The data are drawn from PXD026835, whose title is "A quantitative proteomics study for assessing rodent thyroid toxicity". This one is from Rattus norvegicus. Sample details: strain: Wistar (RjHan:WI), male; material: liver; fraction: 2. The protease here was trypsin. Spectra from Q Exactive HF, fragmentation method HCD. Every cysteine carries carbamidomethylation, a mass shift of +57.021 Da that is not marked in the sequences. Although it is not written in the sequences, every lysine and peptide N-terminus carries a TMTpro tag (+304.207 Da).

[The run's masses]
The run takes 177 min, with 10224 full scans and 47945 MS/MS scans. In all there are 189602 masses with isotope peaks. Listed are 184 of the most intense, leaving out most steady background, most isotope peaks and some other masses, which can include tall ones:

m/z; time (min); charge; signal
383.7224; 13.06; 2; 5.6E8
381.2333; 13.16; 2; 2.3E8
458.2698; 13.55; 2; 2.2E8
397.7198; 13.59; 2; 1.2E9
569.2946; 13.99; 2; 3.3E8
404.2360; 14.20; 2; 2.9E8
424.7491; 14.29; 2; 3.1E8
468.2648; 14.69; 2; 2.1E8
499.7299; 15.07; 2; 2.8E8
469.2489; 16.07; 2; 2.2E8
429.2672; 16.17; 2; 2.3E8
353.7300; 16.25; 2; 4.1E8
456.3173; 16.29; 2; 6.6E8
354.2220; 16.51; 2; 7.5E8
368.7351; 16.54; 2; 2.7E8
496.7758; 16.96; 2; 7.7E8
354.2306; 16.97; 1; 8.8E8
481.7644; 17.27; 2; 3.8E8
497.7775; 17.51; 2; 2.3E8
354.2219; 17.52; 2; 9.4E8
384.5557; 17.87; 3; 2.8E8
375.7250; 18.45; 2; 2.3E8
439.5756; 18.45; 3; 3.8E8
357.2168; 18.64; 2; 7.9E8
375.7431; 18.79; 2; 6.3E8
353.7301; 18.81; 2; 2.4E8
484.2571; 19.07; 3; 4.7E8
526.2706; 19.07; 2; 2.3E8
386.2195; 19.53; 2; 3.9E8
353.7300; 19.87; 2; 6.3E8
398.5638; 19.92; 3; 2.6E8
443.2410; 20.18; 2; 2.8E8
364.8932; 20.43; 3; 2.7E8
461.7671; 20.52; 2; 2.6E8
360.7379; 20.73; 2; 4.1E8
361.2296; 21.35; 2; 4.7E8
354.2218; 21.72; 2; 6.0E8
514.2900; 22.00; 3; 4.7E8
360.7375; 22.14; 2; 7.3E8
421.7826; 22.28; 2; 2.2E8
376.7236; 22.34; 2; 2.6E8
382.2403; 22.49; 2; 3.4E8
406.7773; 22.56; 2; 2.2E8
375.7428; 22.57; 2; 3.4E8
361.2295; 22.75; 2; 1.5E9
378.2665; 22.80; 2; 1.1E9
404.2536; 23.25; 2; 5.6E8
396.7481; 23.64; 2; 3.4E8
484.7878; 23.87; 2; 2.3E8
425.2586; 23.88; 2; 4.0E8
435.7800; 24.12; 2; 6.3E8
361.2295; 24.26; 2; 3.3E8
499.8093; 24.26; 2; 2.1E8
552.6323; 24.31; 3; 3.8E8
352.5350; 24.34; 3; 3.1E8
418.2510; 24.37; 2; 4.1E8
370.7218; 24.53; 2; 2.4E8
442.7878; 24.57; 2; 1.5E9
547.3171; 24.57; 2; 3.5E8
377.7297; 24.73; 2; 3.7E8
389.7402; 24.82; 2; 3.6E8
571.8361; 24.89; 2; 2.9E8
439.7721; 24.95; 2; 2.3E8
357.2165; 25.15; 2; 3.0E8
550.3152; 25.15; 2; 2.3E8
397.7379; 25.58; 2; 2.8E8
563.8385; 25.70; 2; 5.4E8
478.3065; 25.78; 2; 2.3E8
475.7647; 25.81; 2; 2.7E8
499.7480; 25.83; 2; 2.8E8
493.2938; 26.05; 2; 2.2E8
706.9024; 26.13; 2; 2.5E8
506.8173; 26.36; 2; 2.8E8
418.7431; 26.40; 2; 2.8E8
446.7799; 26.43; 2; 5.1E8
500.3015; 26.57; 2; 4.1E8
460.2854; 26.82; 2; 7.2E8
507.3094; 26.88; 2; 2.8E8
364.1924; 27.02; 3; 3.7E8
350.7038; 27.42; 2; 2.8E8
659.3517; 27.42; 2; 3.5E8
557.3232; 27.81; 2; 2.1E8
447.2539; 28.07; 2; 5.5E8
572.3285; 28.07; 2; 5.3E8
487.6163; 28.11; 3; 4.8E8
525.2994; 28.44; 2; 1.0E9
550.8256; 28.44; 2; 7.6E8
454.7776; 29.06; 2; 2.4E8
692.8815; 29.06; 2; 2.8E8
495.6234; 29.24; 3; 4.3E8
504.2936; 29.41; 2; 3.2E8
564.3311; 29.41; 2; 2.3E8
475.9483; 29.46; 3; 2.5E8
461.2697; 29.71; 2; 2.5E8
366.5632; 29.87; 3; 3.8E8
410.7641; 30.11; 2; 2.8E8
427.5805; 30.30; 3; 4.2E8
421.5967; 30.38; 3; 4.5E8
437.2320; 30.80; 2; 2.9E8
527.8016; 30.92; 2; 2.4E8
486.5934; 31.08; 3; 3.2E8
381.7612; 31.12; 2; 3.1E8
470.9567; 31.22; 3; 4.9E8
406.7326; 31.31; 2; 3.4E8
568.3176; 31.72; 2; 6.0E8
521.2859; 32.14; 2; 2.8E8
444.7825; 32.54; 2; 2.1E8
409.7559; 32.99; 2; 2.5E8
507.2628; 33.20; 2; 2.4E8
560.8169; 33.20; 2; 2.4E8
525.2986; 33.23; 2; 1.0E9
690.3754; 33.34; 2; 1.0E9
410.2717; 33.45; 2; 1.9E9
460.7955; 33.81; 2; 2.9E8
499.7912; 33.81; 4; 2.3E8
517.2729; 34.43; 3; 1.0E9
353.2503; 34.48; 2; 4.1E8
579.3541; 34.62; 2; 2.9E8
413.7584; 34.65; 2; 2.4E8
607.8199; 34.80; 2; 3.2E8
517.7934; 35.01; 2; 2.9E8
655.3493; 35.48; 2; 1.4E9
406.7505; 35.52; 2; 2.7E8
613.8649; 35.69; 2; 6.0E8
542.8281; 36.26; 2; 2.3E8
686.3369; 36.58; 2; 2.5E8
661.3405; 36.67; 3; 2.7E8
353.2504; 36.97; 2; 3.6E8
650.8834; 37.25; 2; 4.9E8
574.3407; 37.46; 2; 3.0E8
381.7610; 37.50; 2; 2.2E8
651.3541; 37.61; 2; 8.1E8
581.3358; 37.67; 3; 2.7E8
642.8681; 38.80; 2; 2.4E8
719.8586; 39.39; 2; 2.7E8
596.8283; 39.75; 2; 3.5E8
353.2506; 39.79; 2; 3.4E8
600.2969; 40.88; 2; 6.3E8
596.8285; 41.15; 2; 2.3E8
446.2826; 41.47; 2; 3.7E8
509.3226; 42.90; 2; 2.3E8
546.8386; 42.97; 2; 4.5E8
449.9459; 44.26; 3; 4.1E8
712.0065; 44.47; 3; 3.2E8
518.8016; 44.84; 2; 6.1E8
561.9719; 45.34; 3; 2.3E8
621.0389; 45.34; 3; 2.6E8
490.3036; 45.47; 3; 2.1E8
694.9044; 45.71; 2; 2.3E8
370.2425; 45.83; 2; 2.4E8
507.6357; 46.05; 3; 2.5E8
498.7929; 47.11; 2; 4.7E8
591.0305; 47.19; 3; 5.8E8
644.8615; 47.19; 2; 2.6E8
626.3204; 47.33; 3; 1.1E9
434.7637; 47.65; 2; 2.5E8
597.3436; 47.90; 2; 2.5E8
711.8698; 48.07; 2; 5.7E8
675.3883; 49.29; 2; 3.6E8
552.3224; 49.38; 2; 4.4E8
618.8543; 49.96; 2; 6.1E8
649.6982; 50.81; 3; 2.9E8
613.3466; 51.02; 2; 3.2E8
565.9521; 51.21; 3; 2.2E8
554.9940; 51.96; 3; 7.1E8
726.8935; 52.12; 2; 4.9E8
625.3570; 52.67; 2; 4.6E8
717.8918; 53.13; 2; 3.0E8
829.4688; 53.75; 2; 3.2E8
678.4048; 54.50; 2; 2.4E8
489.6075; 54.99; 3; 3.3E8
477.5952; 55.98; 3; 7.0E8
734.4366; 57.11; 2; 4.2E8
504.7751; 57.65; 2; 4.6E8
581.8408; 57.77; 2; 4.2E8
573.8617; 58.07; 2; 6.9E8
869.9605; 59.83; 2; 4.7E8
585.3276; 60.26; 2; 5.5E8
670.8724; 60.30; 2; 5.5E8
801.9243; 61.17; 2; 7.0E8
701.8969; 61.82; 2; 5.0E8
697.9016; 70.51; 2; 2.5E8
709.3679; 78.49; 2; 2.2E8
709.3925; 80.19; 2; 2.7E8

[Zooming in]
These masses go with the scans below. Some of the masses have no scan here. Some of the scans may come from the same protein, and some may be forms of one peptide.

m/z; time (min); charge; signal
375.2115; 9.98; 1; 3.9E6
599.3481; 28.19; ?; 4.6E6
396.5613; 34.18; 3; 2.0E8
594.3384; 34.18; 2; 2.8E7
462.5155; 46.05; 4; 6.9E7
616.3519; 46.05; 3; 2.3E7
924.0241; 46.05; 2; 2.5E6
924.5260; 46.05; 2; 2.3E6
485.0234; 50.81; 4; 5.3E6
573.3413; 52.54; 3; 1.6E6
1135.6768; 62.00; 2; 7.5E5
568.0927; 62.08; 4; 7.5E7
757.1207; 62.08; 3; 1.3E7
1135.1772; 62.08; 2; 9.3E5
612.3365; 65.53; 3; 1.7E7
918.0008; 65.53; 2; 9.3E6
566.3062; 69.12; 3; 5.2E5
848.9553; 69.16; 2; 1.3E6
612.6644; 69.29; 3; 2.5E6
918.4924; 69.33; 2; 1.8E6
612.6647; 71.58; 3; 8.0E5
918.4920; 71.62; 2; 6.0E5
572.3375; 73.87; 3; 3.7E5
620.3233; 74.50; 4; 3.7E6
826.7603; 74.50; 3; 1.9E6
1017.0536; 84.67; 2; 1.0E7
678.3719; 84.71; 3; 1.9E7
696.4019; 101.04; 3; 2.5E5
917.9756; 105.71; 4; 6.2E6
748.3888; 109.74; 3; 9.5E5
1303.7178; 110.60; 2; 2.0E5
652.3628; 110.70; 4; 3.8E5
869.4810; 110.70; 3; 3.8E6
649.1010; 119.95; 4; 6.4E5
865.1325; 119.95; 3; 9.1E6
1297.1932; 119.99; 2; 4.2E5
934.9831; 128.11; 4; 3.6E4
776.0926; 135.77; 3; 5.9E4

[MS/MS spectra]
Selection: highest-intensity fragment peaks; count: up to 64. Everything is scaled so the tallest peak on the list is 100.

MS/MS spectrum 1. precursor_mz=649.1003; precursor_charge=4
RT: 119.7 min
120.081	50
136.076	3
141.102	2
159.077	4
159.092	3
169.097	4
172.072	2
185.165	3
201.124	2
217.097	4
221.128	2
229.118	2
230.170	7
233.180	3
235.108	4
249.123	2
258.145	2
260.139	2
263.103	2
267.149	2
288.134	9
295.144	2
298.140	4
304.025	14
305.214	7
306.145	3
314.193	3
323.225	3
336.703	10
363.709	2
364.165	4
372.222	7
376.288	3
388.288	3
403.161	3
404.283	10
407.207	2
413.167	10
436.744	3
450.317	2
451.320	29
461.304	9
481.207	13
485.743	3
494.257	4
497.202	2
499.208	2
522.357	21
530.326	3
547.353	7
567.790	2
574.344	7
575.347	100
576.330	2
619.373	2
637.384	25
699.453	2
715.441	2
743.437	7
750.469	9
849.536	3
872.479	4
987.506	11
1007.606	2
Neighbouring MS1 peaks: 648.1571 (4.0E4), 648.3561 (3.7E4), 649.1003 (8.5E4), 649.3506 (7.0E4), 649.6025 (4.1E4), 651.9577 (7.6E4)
Explained peaks:
451.320: y1
522.357: y2
637.384: y3
750.469: y4
849.536: y5
1007.606: y7
404.283: b1
461.304: b2
575.347: b3
743.437: b5
872.479: b6
987.506: b7
619.373: y3-H2O
376.288: a1
547.353: a3
715.441: a5
141.102: int(PA-CO)
159.077: int(GT)
169.097: int(PA)
172.072: int(GN)
201.124: int(ID-CO)
217.097: int(FS-H2O)
221.128: int(TF-CO)
229.118: int(ID)
235.108: int(FS)
249.123: int(TF)
258.145: int(SAV)
263.103: int(DF)
267.149: int(FF-CO)
288.134: int(FGT-H2O)
295.144: int(FF)
298.140: int(PAE)
306.145: int(FGT)
413.167: int(PAED)
120.081: F immonium
305.214: intact tag
Possible peptides:
#1 VGNPAEDFGTFFSAVIDAK, 99%
Protein: Delta-1-pyrroline-5-carboxylate dehydrogenase, mitochondrial (Aldh4a1, P0C2X9)

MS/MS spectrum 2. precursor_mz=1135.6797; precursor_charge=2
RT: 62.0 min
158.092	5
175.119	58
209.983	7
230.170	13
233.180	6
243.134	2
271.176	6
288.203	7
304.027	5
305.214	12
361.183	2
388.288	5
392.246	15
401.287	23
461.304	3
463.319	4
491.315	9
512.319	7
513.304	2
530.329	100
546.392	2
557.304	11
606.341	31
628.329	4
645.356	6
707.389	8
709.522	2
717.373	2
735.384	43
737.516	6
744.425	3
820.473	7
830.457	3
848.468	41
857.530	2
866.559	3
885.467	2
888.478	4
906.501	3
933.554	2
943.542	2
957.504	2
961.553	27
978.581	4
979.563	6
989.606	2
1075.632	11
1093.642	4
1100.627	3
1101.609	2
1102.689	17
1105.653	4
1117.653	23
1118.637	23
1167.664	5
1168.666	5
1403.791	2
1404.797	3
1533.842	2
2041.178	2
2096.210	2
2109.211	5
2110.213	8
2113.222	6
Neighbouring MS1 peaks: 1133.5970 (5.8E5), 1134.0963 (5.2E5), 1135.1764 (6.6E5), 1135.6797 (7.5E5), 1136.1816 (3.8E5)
Explained peaks:
175.119: y1
361.183: y3
557.304: y5
989.606: y6
1102.689: y7
1403.791: y9
737.516: b1
866.559: b2
1167.664: b4
158.092: y1-NH3
709.522: a1
305.214: intact tag
1168.666: b4 isotope
1404.797: y9 isotope
Possible peptides:
#1 KEWDLKPVADR at M+1, 99%
Protein: Delta-1-pyrroline-5-carboxylate dehydrogenase, mitochondrial (Aldh4a1, P0C2X9)

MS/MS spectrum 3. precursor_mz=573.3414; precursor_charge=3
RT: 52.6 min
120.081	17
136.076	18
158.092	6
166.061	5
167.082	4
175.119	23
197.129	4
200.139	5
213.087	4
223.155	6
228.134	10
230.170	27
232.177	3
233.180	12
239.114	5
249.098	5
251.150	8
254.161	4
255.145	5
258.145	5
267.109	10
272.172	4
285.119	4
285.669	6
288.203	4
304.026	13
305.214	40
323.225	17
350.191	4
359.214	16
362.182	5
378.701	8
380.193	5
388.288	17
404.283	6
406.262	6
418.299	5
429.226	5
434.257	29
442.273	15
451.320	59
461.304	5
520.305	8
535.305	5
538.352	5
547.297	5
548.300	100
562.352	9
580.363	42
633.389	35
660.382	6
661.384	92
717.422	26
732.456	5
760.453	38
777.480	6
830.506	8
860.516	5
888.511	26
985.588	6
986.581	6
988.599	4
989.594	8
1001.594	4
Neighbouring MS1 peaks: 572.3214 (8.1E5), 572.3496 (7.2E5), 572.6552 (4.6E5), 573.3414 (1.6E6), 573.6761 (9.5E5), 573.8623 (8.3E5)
Explained peaks:
451.320: y1
580.363: y2
717.422: y3
359.214: y3++
830.506: y4
434.257: b1
548.300: b2
661.384: b3
760.453: b4
888.511: b5
1001.594: b6
562.352: y2-H2O
406.262: a1
520.305: a2
633.389: a3
732.456: a4
860.516: a5
200.139: int(NI-CO)
223.155: int(LH-CO)
228.134: int(NI)
239.114: int(HE-CO)
249.098: int(HE-H2O)
251.150: int(LH)
267.109: int(HE)
362.182: int(LHE-H2O)
380.193: int(LHE)
305.214: intact tag
Possible peptides:
#1 ENIVQLHEK, 99%
Protein: RCG28487 (Gbp7, A6HW64)

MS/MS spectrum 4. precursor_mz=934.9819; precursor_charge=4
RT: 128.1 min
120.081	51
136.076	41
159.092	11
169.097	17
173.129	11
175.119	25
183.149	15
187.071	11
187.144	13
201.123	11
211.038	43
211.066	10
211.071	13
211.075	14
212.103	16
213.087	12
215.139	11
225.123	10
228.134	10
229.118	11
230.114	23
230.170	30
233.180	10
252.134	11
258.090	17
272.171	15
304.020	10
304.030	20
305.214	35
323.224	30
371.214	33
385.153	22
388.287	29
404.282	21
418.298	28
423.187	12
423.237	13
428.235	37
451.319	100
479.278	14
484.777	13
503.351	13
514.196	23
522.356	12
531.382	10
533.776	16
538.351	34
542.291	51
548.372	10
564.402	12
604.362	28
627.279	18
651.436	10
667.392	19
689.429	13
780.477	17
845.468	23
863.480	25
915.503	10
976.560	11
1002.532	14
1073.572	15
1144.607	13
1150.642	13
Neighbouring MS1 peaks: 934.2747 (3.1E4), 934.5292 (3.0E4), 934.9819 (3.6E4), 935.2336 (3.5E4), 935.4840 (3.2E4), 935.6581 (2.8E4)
Explained peaks:
451.319: y1
538.351: y2
667.392: y3
780.477: y4
1150.642: y7
479.278: b2
863.480: b6
976.560: b7
845.468: b6-H2O
120.081: F immonium
136.076: Y immonium
305.214: intact tag
Possible peptides:
#1 SSPSLSILAGGQCNESVGYFVEPCIIESK, 90%
Protein: Delta-1-pyrroline-5-carboxylate dehydrogenase, mitochondrial (Aldh4a1, P0C2X9)

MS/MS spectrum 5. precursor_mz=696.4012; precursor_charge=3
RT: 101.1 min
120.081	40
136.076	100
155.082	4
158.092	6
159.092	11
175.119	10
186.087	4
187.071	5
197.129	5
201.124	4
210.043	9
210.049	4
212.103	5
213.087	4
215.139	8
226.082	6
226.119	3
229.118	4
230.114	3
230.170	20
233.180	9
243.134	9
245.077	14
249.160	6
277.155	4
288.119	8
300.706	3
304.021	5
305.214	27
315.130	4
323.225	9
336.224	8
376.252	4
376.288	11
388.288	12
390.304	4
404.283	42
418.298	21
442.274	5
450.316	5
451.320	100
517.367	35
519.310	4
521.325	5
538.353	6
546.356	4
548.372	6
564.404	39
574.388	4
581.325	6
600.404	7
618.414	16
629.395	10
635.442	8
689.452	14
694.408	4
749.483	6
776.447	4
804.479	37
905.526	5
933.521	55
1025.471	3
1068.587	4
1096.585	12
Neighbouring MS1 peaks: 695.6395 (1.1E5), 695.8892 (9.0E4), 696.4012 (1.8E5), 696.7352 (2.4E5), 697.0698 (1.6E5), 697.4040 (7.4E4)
Explained peaks:
451.320: y1
564.404: y2
635.442: y3
749.483: y4
404.283: b1
517.367: b2
618.414: b3
689.452: b4
804.479: b5
933.521: b6
1096.585: b7
600.404: b3-H2O
376.288: a1
905.526: a6
1068.587: a7
158.092: int(NA-CO)
186.087: int(NA)
187.071: int(AD)
197.129: int(IT-H2O)
215.139: int(IT)
243.134: int(LE)
245.077: int(DE)
249.160: int(YL-CO)
277.155: int(YL)
288.119: int(TAD)
315.130: int(ENA)
136.076: Y immonium
305.214: intact tag
Possible peptides:
#1 VITADEYLENALK, 99%
Protein: RCG28487 (Gbp7, A6HW64)

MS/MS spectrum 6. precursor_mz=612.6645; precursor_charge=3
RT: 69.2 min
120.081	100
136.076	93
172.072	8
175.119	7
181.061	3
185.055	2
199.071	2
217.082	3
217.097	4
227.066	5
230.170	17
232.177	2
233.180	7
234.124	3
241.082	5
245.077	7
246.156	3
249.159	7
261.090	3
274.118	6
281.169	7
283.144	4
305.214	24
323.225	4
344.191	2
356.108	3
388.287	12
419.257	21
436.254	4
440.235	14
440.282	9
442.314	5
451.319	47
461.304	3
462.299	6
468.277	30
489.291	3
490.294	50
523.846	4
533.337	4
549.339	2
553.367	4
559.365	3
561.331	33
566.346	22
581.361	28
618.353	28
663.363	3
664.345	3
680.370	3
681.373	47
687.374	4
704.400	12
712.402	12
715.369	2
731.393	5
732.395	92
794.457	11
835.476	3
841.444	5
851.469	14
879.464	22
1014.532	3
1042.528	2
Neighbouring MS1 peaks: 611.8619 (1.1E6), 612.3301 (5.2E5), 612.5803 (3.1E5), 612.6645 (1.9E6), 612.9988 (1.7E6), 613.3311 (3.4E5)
Explained peaks:
451.319: y1
566.346: y2
681.373: y3
794.457: y4
419.257: b1
490.294: b2
561.331: b3
618.353: b4
732.395: b5
879.464: b6
1042.528: b7
663.363: y3-H2O
664.345: y3-NH3
715.369: b5-NH3
462.299: a2
533.337: a3
704.400: a5
851.469: a6
1014.532: a7
172.072: int(GN)
120.081: F immonium
136.076: Y immonium
305.214: intact tag
Possible peptides:
#1 NAAGNFYIN(+0.98)DK, 99%
Protein: Delta-1-pyrroline-5-carboxylate dehydrogenase, mitochondrial (Aldh4a1, P0C2X9)

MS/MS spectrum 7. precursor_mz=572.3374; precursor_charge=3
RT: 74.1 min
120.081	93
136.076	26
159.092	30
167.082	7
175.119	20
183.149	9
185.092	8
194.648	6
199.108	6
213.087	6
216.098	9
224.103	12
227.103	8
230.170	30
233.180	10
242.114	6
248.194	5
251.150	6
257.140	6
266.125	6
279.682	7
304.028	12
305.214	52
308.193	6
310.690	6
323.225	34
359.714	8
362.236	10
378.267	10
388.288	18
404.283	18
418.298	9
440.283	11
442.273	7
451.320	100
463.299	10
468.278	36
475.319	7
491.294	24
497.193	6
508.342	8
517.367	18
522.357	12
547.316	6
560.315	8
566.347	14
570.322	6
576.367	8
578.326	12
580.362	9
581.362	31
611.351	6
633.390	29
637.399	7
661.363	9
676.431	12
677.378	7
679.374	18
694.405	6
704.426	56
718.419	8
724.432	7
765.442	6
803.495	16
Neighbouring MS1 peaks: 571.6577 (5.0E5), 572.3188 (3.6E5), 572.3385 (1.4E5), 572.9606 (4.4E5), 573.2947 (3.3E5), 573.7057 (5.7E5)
Explained peaks:
451.320: y1
566.347: y2
694.405: y3
765.442: y4
570.322: y8++
362.236: b1
475.319: b2
576.367: b3
633.390: b4
704.426: b5
803.495: b6
676.431: a5
120.081: F immonium
305.214: intact tag
Possible peptides:
#1 GLTGAVFAQDK, 99%
Protein: Delta-1-pyrroline-5-carboxylate dehydrogenase, mitochondrial (Aldh4a1, P0C2X9)

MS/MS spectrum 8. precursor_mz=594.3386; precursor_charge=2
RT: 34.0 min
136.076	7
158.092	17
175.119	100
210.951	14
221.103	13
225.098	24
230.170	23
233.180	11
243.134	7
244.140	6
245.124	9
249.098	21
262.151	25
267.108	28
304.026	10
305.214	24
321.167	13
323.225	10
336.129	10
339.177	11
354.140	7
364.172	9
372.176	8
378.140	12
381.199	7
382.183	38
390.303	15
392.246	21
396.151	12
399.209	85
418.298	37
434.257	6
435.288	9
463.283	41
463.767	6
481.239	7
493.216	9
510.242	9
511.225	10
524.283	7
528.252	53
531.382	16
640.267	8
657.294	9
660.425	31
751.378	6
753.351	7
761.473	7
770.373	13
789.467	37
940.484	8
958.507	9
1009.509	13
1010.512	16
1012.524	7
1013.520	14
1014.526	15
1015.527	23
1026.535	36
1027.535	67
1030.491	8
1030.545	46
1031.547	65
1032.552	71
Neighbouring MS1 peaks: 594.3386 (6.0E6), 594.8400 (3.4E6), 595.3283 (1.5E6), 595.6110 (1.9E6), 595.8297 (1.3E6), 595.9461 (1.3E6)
Explained peaks:
175.119: y1
262.151: y2
399.209: y3
528.252: y4
657.294: y5
770.373: y6
418.298: b1
531.382: b2
660.425: b3
789.467: b4
463.767: b5++
158.092: y1-NH3
244.140: y2-H2O
245.124: y2-NH3
381.199: y3-H2O
382.183: y3-NH3
510.242: y4-H2O
511.225: y4-NH3
640.267: y5-NH3
753.351: y6-NH3
390.303: a1
761.473: a4
225.098: int(HS)
243.134: int(LE)
249.098: int(EH-H2O)
267.108: int(EH)
336.129: int(EHS-H2O)
354.140: int(EHS)
372.176: int(LEE)
378.140: int(EEH-H2O)
396.151: int(EEH)
305.214: intact tag
Possible peptides:
#1 LLEEHSR, 99%
Protein: Delta-1-pyrroline-5-carboxylate dehydrogenase, mitochondrial (Aldh4a1, P0C2X9)

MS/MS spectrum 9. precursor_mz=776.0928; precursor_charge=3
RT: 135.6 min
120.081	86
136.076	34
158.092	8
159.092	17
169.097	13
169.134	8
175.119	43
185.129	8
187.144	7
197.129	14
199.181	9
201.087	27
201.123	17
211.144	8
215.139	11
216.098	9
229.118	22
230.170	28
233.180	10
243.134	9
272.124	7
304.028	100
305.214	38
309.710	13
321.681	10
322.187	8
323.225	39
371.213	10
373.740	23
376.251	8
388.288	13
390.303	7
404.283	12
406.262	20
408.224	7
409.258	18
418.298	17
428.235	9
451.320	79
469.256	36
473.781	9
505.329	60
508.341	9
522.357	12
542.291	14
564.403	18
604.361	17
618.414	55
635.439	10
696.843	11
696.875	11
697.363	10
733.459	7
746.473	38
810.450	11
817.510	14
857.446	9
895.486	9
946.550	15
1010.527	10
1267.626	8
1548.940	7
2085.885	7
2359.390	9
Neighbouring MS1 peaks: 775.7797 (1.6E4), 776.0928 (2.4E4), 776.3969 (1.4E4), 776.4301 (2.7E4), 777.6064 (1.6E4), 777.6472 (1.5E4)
Explained peaks:
175.119: y1
322.187: y2
469.256: y3
697.363: y5
810.450: y6
1010.527: y8
1267.626: y11
406.262: b1
505.329: b2
618.414: b3
746.473: b4
817.510: b5
946.550: b6
158.092: y1-NH3
272.124: int(AAE)
120.081: F immonium
305.214: intact tag
Possible peptides:
#1 TVIQAEIDAAAELIDFFR, 99%
Protein: Delta-1-pyrroline-5-carboxylate dehydrogenase, mitochondrial (Aldh4a1, P0C2X9)

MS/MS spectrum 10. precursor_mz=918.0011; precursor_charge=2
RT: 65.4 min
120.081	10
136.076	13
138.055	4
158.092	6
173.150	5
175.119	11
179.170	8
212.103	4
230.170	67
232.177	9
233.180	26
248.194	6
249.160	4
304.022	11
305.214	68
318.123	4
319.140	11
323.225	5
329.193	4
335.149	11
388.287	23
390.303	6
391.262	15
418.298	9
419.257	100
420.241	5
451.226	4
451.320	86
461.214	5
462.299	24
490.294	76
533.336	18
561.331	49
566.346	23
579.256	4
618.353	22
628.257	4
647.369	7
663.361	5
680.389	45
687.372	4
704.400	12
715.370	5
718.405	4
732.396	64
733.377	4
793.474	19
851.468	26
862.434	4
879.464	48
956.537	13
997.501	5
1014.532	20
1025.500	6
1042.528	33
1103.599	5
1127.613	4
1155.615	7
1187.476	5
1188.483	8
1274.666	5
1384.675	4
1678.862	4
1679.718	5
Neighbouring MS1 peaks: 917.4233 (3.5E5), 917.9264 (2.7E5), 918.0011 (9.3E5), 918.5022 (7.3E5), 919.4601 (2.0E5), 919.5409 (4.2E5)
Relative to scan 6, the neutral mass is about 0.98 Da lighter. Recurring here: that scan's b2, b3, b4, b5, b6, b7, y1 and y2. Moved by the same mass: scan 6's y3 to 680.389, y4 to 793.474.
Explained peaks:
451.320: y1
566.346: y2
680.389: y3
793.474: y4
956.537: y5
1103.599: y6
1274.666: y8
419.257: b1
490.294: b2
561.331: b3
618.353: b4
732.396: b5
879.464: b6
1042.528: b7
1155.615: b8
1384.675: b10
663.361: y3-NH3
715.370: b5-NH3
862.434: b6-NH3
1025.500: b7-NH3
391.262: a1
462.299: a2
533.336: a3
704.400: a5
851.468: a6
1014.532: a7
1127.613: a8
319.140: int(GNF)
120.081: F immonium
136.076: Y immonium
305.214: intact tag
Possible peptides:
#1 NAAGNFYINDK, 99%
Protein: Delta-1-pyrroline-5-carboxylate dehydrogenase, mitochondrial (Aldh4a1, P0C2X9)

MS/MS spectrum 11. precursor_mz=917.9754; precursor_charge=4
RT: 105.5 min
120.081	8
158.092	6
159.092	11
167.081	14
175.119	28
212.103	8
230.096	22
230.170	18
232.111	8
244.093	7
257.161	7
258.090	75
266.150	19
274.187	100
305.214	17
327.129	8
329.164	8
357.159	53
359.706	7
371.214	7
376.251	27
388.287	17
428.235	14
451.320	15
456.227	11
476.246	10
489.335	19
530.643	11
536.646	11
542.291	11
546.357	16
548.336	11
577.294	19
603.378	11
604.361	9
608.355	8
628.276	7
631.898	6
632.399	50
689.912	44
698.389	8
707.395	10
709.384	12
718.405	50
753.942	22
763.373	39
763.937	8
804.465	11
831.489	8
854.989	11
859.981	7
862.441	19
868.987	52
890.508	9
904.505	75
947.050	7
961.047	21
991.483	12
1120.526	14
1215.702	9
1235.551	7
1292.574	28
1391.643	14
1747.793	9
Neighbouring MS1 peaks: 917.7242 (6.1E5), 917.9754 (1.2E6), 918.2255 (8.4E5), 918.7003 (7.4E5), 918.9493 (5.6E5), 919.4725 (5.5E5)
Explained peaks:
175.119: y1
274.187: y2
476.246: y4
577.294: y5
763.373: y6
862.441: y7
991.483: y8
1120.526: y9
1235.551: y10
1292.574: y11
1391.643: y12
1747.793: y15
376.251: b1
489.335: b2
603.378: b3
718.405: b4
831.489: b5
632.399: b6++
689.912: b7++
753.942: b8++
804.465: b9++
868.987: b10++
904.505: b11++
961.047: b12++
158.092: y1-NH3
257.161: y2-NH3
859.981: b10-H2O++
230.096: int(PC-CO)
244.093: int(DQ)
258.090: int(PC)
357.159: int(PCV)
456.227: int(PCVV)
548.336: int(KD)
628.276: int(PCVVGD)
159.092: W immonium
305.214: intact tag
Possible peptides:
#1 ALNDLKDQTEAIPCVVGDEEVWTSDVR at M+1, 99%
Protein: Delta-1-pyrroline-5-carboxylate dehydrogenase, mitochondrial (Aldh4a1, P0C2X9)

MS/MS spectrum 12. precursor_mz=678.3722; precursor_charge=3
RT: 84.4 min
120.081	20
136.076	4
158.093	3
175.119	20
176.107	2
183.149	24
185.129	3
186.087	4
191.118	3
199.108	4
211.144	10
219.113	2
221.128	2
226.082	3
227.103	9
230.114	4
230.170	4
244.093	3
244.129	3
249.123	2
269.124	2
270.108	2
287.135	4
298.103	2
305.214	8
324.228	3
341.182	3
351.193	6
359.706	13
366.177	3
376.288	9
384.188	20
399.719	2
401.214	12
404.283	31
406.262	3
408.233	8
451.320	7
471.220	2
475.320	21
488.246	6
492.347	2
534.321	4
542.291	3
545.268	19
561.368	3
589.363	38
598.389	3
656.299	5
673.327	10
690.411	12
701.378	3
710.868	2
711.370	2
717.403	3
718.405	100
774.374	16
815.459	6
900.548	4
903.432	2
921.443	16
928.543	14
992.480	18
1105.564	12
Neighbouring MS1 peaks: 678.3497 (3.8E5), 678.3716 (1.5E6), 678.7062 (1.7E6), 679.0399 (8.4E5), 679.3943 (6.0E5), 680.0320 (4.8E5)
Explained peaks:
175.119: y1
401.214: y3
488.246: y4
545.268: y5
673.327: y6
774.374: y7
921.443: y8
992.480: y9
1105.564: y10
404.283: b1
475.320: b2
589.363: b3
718.405: b4
815.459: b5
928.543: b6
158.093: y1-NH3
287.135: y2-NH3
384.188: y3-NH3
471.220: y4-NH3
656.299: y6-NH3
903.432: y8-H2O
701.378: b4-NH3
376.288: a1
561.368: a3
690.411: a4
900.548: a6
183.149: int(PI-CO)
185.129: int(LA)
186.087: int(AN)
191.118: int(AF-CO)
199.108: int(EP-CO)
211.144: int(PI)
219.113: int(AF)
221.128: int(FT-CO)
226.082: int(NE-H2O)
227.103: int(EP)
230.114: int(TQ)
244.093: int(NE)
249.123: int(FT)
324.228: int(PIL)
120.081: F immonium
305.214: intact tag
Possible peptides:
#1 VANEPILAFTQGSPER, 99%
Protein: Delta-1-pyrroline-5-carboxylate dehydrogenase, mitochondrial (Aldh4a1, P0C2X9)

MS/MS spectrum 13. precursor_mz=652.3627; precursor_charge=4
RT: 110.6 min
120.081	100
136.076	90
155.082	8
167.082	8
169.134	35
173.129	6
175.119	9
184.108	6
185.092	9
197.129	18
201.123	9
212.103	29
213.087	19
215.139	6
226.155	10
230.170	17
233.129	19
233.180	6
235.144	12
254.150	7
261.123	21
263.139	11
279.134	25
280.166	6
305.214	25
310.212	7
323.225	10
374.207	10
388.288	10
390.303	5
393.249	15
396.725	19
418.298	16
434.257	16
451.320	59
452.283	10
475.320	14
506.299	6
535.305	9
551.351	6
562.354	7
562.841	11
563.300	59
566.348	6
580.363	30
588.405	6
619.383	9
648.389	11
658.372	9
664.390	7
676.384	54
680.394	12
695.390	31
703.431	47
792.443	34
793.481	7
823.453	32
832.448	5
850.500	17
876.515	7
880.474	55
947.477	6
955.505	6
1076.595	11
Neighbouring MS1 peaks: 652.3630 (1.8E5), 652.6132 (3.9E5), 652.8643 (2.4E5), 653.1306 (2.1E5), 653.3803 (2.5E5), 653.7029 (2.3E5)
Explained peaks:
451.320: y1
580.363: y2
695.390: y3
792.443: y4
396.725: y4++
955.505: y5
434.257: b1
563.300: b2
676.384: b3
823.453: b4
880.474: b5
1076.595: b7
562.354: y2-H2O
658.372: b3-H2O
535.305: a2
648.389: a3
155.082: int(GP)
169.134: int(PV-CO)
173.129: int(TV-CO)
185.092: int(PD-CO)
197.129: int(PV)
201.123: int(TV)
213.087: int(PD)
215.139: int(LT)
233.129: int(YP-CO)
235.144: int(VY-CO)
254.150: int(GPV)
261.123: int(YP)
263.139: int(VY)
310.212: int(PVL)
120.081: F immonium
136.076: Y immonium
305.214: intact tag
Possible peptides:
#1 EEIFGPVLTVYVYPDEK, 99%
Protein: Delta-1-pyrroline-5-carboxylate dehydrogenase, mitochondrial (Aldh4a1, P0C2X9)

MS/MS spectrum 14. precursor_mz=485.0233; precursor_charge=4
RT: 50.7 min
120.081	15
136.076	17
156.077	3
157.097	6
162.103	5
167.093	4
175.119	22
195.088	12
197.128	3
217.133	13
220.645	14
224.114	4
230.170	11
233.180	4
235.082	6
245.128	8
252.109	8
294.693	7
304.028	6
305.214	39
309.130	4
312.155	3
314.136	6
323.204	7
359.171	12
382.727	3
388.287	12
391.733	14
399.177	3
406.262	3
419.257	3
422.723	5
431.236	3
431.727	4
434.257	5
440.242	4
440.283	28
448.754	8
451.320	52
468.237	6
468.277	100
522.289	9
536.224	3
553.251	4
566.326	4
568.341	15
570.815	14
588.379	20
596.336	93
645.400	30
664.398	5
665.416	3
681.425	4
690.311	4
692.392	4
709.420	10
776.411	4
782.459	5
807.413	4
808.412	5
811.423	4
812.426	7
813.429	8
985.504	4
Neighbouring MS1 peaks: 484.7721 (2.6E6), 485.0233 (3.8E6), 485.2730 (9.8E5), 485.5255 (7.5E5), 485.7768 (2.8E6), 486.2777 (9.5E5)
Explained peaks:
451.320: y1
588.379: y2
294.693: y2++
645.400: y3
323.204: y3++
782.459: y4
391.733: y4++
448.754: y5++
522.289: y6++
570.815: y7++
468.277: b1
596.336: b2
709.420: b3
440.242: y5-NH3++
692.392: b3-NH3
440.283: a1
568.341: a2
681.425: a3
167.093: int(HG-CO)
195.088: int(HG)
217.133: int(PF-CO)
224.114: int(NH-CO)
245.128: int(PF)
252.109: int(NH)
309.130: int(NHG)
359.171: int(PFN)
399.177: int(FNH)
553.251: int(PFNHG)
690.311: int(PFNHGH)
120.081: F immonium
136.076: Y immonium
305.214: intact tag
Possible peptides:
#1 YQLSPFNHGHK at M+1, 99%
Protein: Delta-1-pyrroline-5-carboxylate dehydrogenase, mitochondrial (Aldh4a1, P0C2X9)

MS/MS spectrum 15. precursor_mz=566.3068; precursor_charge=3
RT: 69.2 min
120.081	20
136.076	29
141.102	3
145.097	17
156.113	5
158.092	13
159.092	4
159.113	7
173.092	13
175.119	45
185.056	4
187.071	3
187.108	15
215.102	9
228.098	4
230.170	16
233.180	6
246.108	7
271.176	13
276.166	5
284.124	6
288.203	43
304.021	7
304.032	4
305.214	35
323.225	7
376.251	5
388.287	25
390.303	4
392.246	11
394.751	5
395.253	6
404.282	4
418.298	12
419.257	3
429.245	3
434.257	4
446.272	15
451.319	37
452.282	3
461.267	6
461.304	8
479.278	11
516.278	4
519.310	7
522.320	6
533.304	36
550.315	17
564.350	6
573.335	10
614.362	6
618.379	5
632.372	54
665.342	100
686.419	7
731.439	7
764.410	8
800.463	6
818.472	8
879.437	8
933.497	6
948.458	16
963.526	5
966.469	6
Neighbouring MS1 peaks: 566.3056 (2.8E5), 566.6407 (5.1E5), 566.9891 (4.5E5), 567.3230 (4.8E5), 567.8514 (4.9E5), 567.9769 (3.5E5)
Explained peaks:
175.119: y1
288.203: y2
446.272: y4
533.304: y5
632.372: y6
731.439: y7
818.472: y8
933.497: y9
392.246: b1
479.278: b2
550.315: b3
665.342: b4
764.410: b5
879.437: b6
966.469: b7
158.092: y1-NH3
271.176: y2-NH3
429.245: y4-NH3
516.278: y5-NH3
614.362: y6-H2O
800.463: y8-H2O
461.267: b2-H2O
948.458: b7-H2O
522.320: a3
159.113: int(SV-CO)
187.071: int(AD)
187.108: int(SV)
215.102: int(DV)
228.098: int(SGT-H2O)
246.108: int(SGT)
305.214: intact tag
Possible peptides:
#1 SSADVDSVVSGTLR, 99%
Protein: Delta-1-pyrroline-5-carboxylate dehydrogenase, mitochondrial (Aldh4a1, P0C2X9)

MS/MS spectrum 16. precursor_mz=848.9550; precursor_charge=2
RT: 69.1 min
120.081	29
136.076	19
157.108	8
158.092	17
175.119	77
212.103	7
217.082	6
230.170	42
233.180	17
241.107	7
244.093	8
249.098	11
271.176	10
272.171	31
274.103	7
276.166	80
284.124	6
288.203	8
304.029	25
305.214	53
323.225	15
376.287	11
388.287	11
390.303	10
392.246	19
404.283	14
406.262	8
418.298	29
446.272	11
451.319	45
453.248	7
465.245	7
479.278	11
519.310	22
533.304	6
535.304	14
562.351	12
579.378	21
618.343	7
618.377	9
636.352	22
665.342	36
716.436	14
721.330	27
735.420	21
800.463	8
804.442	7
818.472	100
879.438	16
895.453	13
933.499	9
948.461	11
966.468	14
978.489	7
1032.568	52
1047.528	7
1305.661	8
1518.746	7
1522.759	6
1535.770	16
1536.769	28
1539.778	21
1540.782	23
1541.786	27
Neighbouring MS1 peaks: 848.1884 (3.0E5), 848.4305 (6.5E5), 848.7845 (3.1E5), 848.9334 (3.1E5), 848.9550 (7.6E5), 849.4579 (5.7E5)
Same neutral mass as scan 15, at another charge and at about the same time. The peaks in common include that scan's b6, b7, y1, y2, y4, y5, y8 and y9.
Explained peaks:
175.119: y1
288.203: y2
446.272: y4
533.304: y5
818.472: y8
933.499: y9
1032.568: y10
1305.661: y13
392.246: b1
479.278: b2
665.342: b4
879.438: b6
966.468: b7
157.108: y1-H2O
158.092: y1-NH3
271.176: y2-NH3
800.463: y8-H2O
948.461: b7-H2O
1047.528: b8-H2O
274.103: int(SAD)
305.214: intact tag
Possible peptides:
#1 SSADVDSVVSGTLR, 99%
Protein: Delta-1-pyrroline-5-carboxylate dehydrogenase, mitochondrial (Aldh4a1, P0C2X9)

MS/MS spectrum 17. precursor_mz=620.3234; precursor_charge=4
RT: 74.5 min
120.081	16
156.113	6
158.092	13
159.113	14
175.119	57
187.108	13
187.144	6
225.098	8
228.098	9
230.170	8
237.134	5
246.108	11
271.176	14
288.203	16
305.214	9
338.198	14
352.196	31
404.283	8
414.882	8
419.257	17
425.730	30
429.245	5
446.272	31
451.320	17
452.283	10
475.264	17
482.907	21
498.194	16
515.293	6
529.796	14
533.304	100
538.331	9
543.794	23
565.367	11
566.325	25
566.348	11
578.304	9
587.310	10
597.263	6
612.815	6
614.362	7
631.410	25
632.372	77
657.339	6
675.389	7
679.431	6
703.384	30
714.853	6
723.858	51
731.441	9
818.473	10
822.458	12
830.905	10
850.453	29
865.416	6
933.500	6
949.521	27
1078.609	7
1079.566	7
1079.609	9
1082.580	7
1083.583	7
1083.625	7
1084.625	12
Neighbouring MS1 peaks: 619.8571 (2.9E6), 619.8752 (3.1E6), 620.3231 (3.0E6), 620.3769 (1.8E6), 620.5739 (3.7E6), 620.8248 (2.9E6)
Compared with scan 15, this peptide measures about 781.37 Da heavier. Recurring here: scan 15's y1, y2, y4, y5, y6, y7, y8 and y9.
Explained peaks:
175.119: y1
288.203: y2
446.272: y4
533.304: y5
632.372: y6
731.441: y7
818.473: y8
933.500: y9
419.257: b1
566.325: b2
703.384: b3
352.196: b3++
850.453: b4
425.730: b4++
949.521: b5
475.264: b5++
543.794: b6++
587.310: b7++
723.858: b10++
482.907: b10+++
830.905: b12++
158.092: y1-NH3
271.176: y2-NH3
429.245: y4-NH3
515.293: y5-H2O
614.362: y6-H2O
578.304: b7-H2O++
657.339: b9-H2O++
714.853: b10-H2O++
865.416: b13-H2O++
538.331: a2
675.389: a3
822.458: a4
159.113: int(SV-CO)
187.108: int(SV)
225.098: int(HS)
228.098: int(SSA-H2O)
237.134: int(VH)
246.108: int(SSA)
120.081: F immonium
305.214: intact tag
Possible peptides:
#1 NFHFVHSSADVDSVVSGTLR, 99%
Protein: Delta-1-pyrroline-5-carboxylate dehydrogenase, mitochondrial (Aldh4a1, P0C2X9)

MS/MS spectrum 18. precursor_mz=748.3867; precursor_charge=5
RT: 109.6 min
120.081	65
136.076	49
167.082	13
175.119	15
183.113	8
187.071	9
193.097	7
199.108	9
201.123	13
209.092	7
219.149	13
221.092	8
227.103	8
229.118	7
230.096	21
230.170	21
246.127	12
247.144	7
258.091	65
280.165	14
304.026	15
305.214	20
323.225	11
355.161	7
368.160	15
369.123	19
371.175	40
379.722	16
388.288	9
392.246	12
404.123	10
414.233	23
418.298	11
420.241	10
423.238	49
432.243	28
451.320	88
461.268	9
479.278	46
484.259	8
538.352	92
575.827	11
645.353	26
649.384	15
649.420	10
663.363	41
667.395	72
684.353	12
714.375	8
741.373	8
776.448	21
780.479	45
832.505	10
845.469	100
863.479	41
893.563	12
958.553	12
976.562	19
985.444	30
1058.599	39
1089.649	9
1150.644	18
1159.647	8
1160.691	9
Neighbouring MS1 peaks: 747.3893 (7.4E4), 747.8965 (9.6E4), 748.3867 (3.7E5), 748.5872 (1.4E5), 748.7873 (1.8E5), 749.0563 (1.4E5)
Explained peaks:
451.320: y1
538.352: y2
667.395: y3
780.479: y4
893.563: y5
1150.644: y7
575.827: y7++
392.246: b1
479.278: b2
663.363: b4
776.448: b5
863.479: b6
976.562: b7
1089.649: b8
1160.691: b9
649.384: y3-H2O
461.268: b2-H2O
645.353: b4-H2O
845.469: b6-H2O
958.553: b7-H2O
183.113: int(SL-H2O)
193.097: int(GY-CO)
199.108: int(EP-CO)
201.123: int(SL)
209.092: int(EP-H2O)
219.149: int(FV-CO)
221.092: int(GY)
227.103: int(EP)
229.118: int(VE)
230.096: int(PC-CO)
247.144: int(FV)
258.091: int(PC)
368.160: int(GYF)
371.175: int(PCI)
404.123: int(CNE)
484.259: int(PCII)
120.081: F immonium
136.076: Y immonium
305.214: intact tag
Possible peptides:
#1 SSPSLSILAGGQCNESVGYFVEPCIIESK at M+1, 90%
#2 SSPSLSILAGGQCN(+0.98)ESVGYFVEPCIIESK, 5%
A deamidated peptide is hard to tell from a heavier isotope of the unmodified one.
Protein: Delta-1-pyrroline-5-carboxylate dehydrogenase, mitochondrial (Aldh4a1, P0C2X9)

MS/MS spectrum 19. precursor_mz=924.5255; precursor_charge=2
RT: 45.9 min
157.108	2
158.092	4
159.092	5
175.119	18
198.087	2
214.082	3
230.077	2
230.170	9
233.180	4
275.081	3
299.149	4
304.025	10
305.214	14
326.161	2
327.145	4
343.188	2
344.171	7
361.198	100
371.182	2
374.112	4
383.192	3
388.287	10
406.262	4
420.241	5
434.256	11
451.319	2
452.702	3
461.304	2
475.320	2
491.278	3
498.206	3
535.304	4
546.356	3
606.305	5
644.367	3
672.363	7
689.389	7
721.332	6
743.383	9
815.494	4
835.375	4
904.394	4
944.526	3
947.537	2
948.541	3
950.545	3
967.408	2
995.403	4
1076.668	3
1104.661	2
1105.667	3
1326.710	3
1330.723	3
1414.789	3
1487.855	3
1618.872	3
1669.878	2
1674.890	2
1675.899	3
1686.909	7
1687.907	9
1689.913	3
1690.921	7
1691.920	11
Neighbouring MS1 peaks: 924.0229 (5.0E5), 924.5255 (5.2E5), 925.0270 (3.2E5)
Explained peaks:
175.119: y1
361.198: y2
743.383: y6
434.256: b1
535.304: b2
672.363: b3
1104.661: b4
157.108: y1-H2O
158.092: y1-NH3
343.188: y2-H2O
344.171: y2-NH3
406.262: a1
644.367: a3
1076.668: a4
383.192: int(PLGD)
159.092: W immonium
305.214: intact tag
1105.667: b4 isotope
Possible peptides:
#1 ETHKPLGDWR at M+1, 99%
Protein: a variant or close relative of Delta-1-pyrroline-5-carboxylate dehydrogenase, mitochondrial (Aldh4a1, P0C2X9)

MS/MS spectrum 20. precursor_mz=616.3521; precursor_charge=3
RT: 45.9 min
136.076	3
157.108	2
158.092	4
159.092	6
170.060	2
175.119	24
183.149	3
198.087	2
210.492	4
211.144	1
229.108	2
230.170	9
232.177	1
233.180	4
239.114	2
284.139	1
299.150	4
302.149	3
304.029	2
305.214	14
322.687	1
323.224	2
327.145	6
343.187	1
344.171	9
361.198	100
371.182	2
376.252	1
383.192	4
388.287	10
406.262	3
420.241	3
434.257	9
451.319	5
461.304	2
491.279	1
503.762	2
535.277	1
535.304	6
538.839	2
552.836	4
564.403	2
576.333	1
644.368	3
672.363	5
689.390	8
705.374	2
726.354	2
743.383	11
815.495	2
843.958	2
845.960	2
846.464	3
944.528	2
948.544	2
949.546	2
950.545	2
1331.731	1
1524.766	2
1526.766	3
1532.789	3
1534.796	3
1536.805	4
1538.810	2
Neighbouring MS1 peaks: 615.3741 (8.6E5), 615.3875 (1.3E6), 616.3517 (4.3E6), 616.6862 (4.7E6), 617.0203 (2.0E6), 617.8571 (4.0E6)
Explained peaks:
175.119: y1
361.198: y2
743.383: y6
434.257: b1
535.304: b2
672.363: b3
552.836: b4++
157.108: y1-H2O
158.092: y1-NH3
343.187: y2-H2O
344.171: y2-NH3
726.354: y6-NH3
406.262: a1
644.368: a3
183.149: int(PL-CO)
211.144: int(PL)
239.114: int(TH)
383.192: int(PLGD)
159.092: W immonium
305.214: intact tag
Possible peptides:
#1 ETHKPLGDWR, 99%
Protein: a variant or close relative of Delta-1-pyrroline-5-carboxylate dehydrogenase, mitochondrial (Aldh4a1, P0C2X9)

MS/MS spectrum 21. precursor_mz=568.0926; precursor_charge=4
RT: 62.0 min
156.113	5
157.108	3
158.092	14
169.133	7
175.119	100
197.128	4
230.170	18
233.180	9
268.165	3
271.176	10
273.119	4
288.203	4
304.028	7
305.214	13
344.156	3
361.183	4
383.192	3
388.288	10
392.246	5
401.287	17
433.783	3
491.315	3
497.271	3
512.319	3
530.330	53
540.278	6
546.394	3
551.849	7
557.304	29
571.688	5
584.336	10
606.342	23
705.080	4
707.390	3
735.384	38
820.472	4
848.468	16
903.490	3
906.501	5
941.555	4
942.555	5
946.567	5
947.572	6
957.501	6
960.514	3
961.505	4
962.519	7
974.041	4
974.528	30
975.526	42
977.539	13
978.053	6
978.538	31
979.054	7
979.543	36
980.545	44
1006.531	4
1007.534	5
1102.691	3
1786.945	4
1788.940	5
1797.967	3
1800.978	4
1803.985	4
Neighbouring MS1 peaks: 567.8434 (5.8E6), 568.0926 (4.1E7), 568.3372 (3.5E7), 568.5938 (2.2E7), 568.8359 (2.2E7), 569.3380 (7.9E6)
Explained peaks:
175.119: y1
361.183: y3
557.304: y5
1102.691: y7
551.849: y7++
433.783: b2++
584.336: b4++
571.688: b6+++
157.108: y1-H2O
158.092: y1-NH3
273.119: y2-NH3
344.156: y3-NH3
540.278: y5-NH3
268.165: int(PVA)
383.192: int(PVAD)
305.214: intact tag
Possible peptides:
#1 KEWDLKPVADR, 99%
Protein: Delta-1-pyrroline-5-carboxylate dehydrogenase, mitochondrial (Aldh4a1, P0C2X9)
Probable co-eluting peptide: SVDEILR, charge 2, m/z 568.34; its peaks: y2 288.203, y3 401.287, b2 491.315, y4 530.330, b3 606.342, b4 735.384, b5 848.468

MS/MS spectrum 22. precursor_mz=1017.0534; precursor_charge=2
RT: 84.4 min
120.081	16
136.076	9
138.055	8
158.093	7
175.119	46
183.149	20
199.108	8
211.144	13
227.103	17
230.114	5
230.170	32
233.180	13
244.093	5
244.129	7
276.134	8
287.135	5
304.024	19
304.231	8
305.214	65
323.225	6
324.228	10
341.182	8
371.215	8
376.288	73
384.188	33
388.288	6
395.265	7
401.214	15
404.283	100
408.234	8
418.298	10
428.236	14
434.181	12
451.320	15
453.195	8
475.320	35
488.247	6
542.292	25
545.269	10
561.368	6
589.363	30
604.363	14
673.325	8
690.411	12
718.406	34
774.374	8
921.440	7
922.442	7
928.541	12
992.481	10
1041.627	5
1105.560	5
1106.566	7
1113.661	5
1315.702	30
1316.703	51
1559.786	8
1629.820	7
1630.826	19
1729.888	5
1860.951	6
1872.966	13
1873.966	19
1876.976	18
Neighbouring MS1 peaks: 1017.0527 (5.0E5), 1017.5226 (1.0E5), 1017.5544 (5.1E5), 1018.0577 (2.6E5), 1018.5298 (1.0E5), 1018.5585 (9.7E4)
Same neutral mass as scan 12, in a different charge state and at about the same time. Shared peaks include scan 12's y3, y4, y5, y6, y7, y8, y9 and y10.
Explained peaks:
175.119: y1
401.214: y3
488.247: y4
545.269: y5
673.325: y6
774.374: y7
921.440: y8
992.481: y9
1105.560: y10
1315.702: y12
1629.820: y15
404.283: b1
475.320: b2
589.363: b3
718.406: b4
928.541: b6
1041.627: b7
158.093: y1-NH3
287.135: y2-NH3
384.188: y3-NH3
376.288: a1
561.368: a3
690.411: a4
183.149: int(PI-CO)
199.108: int(EP-CO)
211.144: int(PI)
227.103: int(EP)
230.114: int(TQ)
244.093: int(NE)
324.228: int(PIL)
395.265: int(PILA)
120.081: F immonium
305.214: intact tag
922.442: y8 isotope
1106.566: y10 isotope
Possible peptides:
#1 VANEPILAFTQGSPER, 99%
Protein: Delta-1-pyrroline-5-carboxylate dehydrogenase, mitochondrial (Aldh4a1, P0C2X9)

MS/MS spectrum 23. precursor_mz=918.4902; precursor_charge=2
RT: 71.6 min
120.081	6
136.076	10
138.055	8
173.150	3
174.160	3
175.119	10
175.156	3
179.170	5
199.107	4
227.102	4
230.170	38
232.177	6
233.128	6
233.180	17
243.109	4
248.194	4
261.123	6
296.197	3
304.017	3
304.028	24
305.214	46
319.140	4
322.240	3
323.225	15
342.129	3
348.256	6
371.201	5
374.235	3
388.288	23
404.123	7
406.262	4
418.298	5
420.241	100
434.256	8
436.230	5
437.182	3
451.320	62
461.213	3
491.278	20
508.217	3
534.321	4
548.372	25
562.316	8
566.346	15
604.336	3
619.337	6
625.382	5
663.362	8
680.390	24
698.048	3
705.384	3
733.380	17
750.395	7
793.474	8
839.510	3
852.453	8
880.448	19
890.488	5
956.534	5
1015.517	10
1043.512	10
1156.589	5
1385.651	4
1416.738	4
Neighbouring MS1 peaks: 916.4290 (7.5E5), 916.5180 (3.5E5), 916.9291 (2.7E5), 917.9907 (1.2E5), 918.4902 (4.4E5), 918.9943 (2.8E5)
Compared with scan 10, the neutral mass is about 0.98 Da heavier. The peaks in common include scan 10's y1, y2, y3, y4 and y5. Shifted by that mass: scan 10's b1 to 420.241, b2 to 491.278, b3 to 562.316, b4 to 619.337, b5 to 733.380.
Explained peaks:
451.320: y1
566.346: y2
680.390: y3
793.474: y4
956.534: y5
1416.738: y10
420.241: b1
491.278: b2
562.316: b3
619.337: b4
733.380: b5
880.448: b6
1043.512: b7
1156.589: b8
663.362: y3-NH3
534.321: a3
705.384: a5
852.453: a6
1015.517: a7
243.109: int(AGN)
319.140: int(GNF)
120.081: F immonium
136.076: Y immonium
305.214: intact tag
Possible peptides:
#1 N(+0.98)AAGNFYINDK, 99%
Protein: Delta-1-pyrroline-5-carboxylate dehydrogenase, mitochondrial (Aldh4a1, P0C2X9)

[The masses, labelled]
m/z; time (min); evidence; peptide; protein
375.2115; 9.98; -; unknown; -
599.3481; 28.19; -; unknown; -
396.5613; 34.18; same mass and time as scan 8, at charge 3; LLEEHSR; Aldh4a1
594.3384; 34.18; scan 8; LLEEHSR; Aldh4a1
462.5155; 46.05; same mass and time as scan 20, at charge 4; ETHKPLGDWR; a variant or close relative of Aldh4a1
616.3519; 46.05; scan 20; ETHKPLGDWR; a variant or close relative of Aldh4a1
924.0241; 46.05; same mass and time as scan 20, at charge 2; ETHKPLGDWR; a variant or close relative of Aldh4a1
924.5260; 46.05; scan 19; ETHKPLGDWR at M+1; a variant or close relative of Aldh4a1
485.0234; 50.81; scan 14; YQLSPFNHGHK at M+1; Aldh4a1
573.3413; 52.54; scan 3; ENIVQLHEK; Gbp7
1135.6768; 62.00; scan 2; KEWDLKPVADR at M+1; Aldh4a1
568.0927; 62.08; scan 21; KEWDLKPVADR; Aldh4a1
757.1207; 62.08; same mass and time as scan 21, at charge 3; KEWDLKPVADR; Aldh4a1
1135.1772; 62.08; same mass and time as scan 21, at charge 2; KEWDLKPVADR; Aldh4a1
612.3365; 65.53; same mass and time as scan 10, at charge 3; NAAGNFYINDK; Aldh4a1
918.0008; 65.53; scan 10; NAAGNFYINDK; Aldh4a1
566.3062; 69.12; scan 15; SSADVDSVVSGTLR; Aldh4a1
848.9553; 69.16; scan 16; SSADVDSVVSGTLR; Aldh4a1
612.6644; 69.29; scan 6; NAAGNFYIN(+0.98)DK; Aldh4a1
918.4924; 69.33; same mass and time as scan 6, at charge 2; NAAGNFYIN(+0.98)DK; Aldh4a1
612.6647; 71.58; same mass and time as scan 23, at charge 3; N(+0.98)AAGNFYINDK; Aldh4a1
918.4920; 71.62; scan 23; N(+0.98)AAGNFYINDK; Aldh4a1
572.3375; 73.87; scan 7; GLTGAVFAQDK; Aldh4a1
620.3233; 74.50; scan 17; NFHFVHSSADVDSVVSGTLR; Aldh4a1
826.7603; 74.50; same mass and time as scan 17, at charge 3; NFHFVHSSADVDSVVSGTLR; Aldh4a1
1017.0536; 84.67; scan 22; VANEPILAFTQGSPER; Aldh4a1
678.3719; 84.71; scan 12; VANEPILAFTQGSPER; Aldh4a1
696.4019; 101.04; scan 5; VITADEYLENALK; Gbp7
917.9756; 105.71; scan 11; ALNDLKDQTEAIPCVVGDEEVWTSDVR at M+1; Aldh4a1
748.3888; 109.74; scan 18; SSPSLSILAGGQCNESVGYFVEPCIIESK at M+1; Aldh4a1
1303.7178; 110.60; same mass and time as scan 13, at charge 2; EEIFGPVLTVYVYPDEK; Aldh4a1
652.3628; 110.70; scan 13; EEIFGPVLTVYVYPDEK; Aldh4a1
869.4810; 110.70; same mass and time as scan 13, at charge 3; EEIFGPVLTVYVYPDEK; Aldh4a1
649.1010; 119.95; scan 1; VGNPAEDFGTFFSAVIDAK; Aldh4a1
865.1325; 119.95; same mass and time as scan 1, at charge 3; VGNPAEDFGTFFSAVIDAK; Aldh4a1
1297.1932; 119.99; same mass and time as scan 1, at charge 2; VGNPAEDFGTFFSAVIDAK; Aldh4a1
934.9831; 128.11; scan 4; SSPSLSILAGGQCNESVGYFVEPCIIESK; Aldh4a1
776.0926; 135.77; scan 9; TVIQAEIDAAAELIDFFR; Aldh4a1

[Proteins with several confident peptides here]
- Scans 1, 2, 4, 6, 7, 8, 9, 10, 11, 12, 13, 14, 15, 16, 17, 18, 19, 20, 21, 22 and 23: 14 peptides of Delta-1-pyrroline-5-carboxylate dehydrogenase, mitochondrial (Aldh4a1, P0C2X9) or of its close relatives.
- Scans 3 and 5: 2 peptides of RCG28487 (Gbp7, A6HW64). These scans cover residues 193-205 and 525-533 of its 627 residues.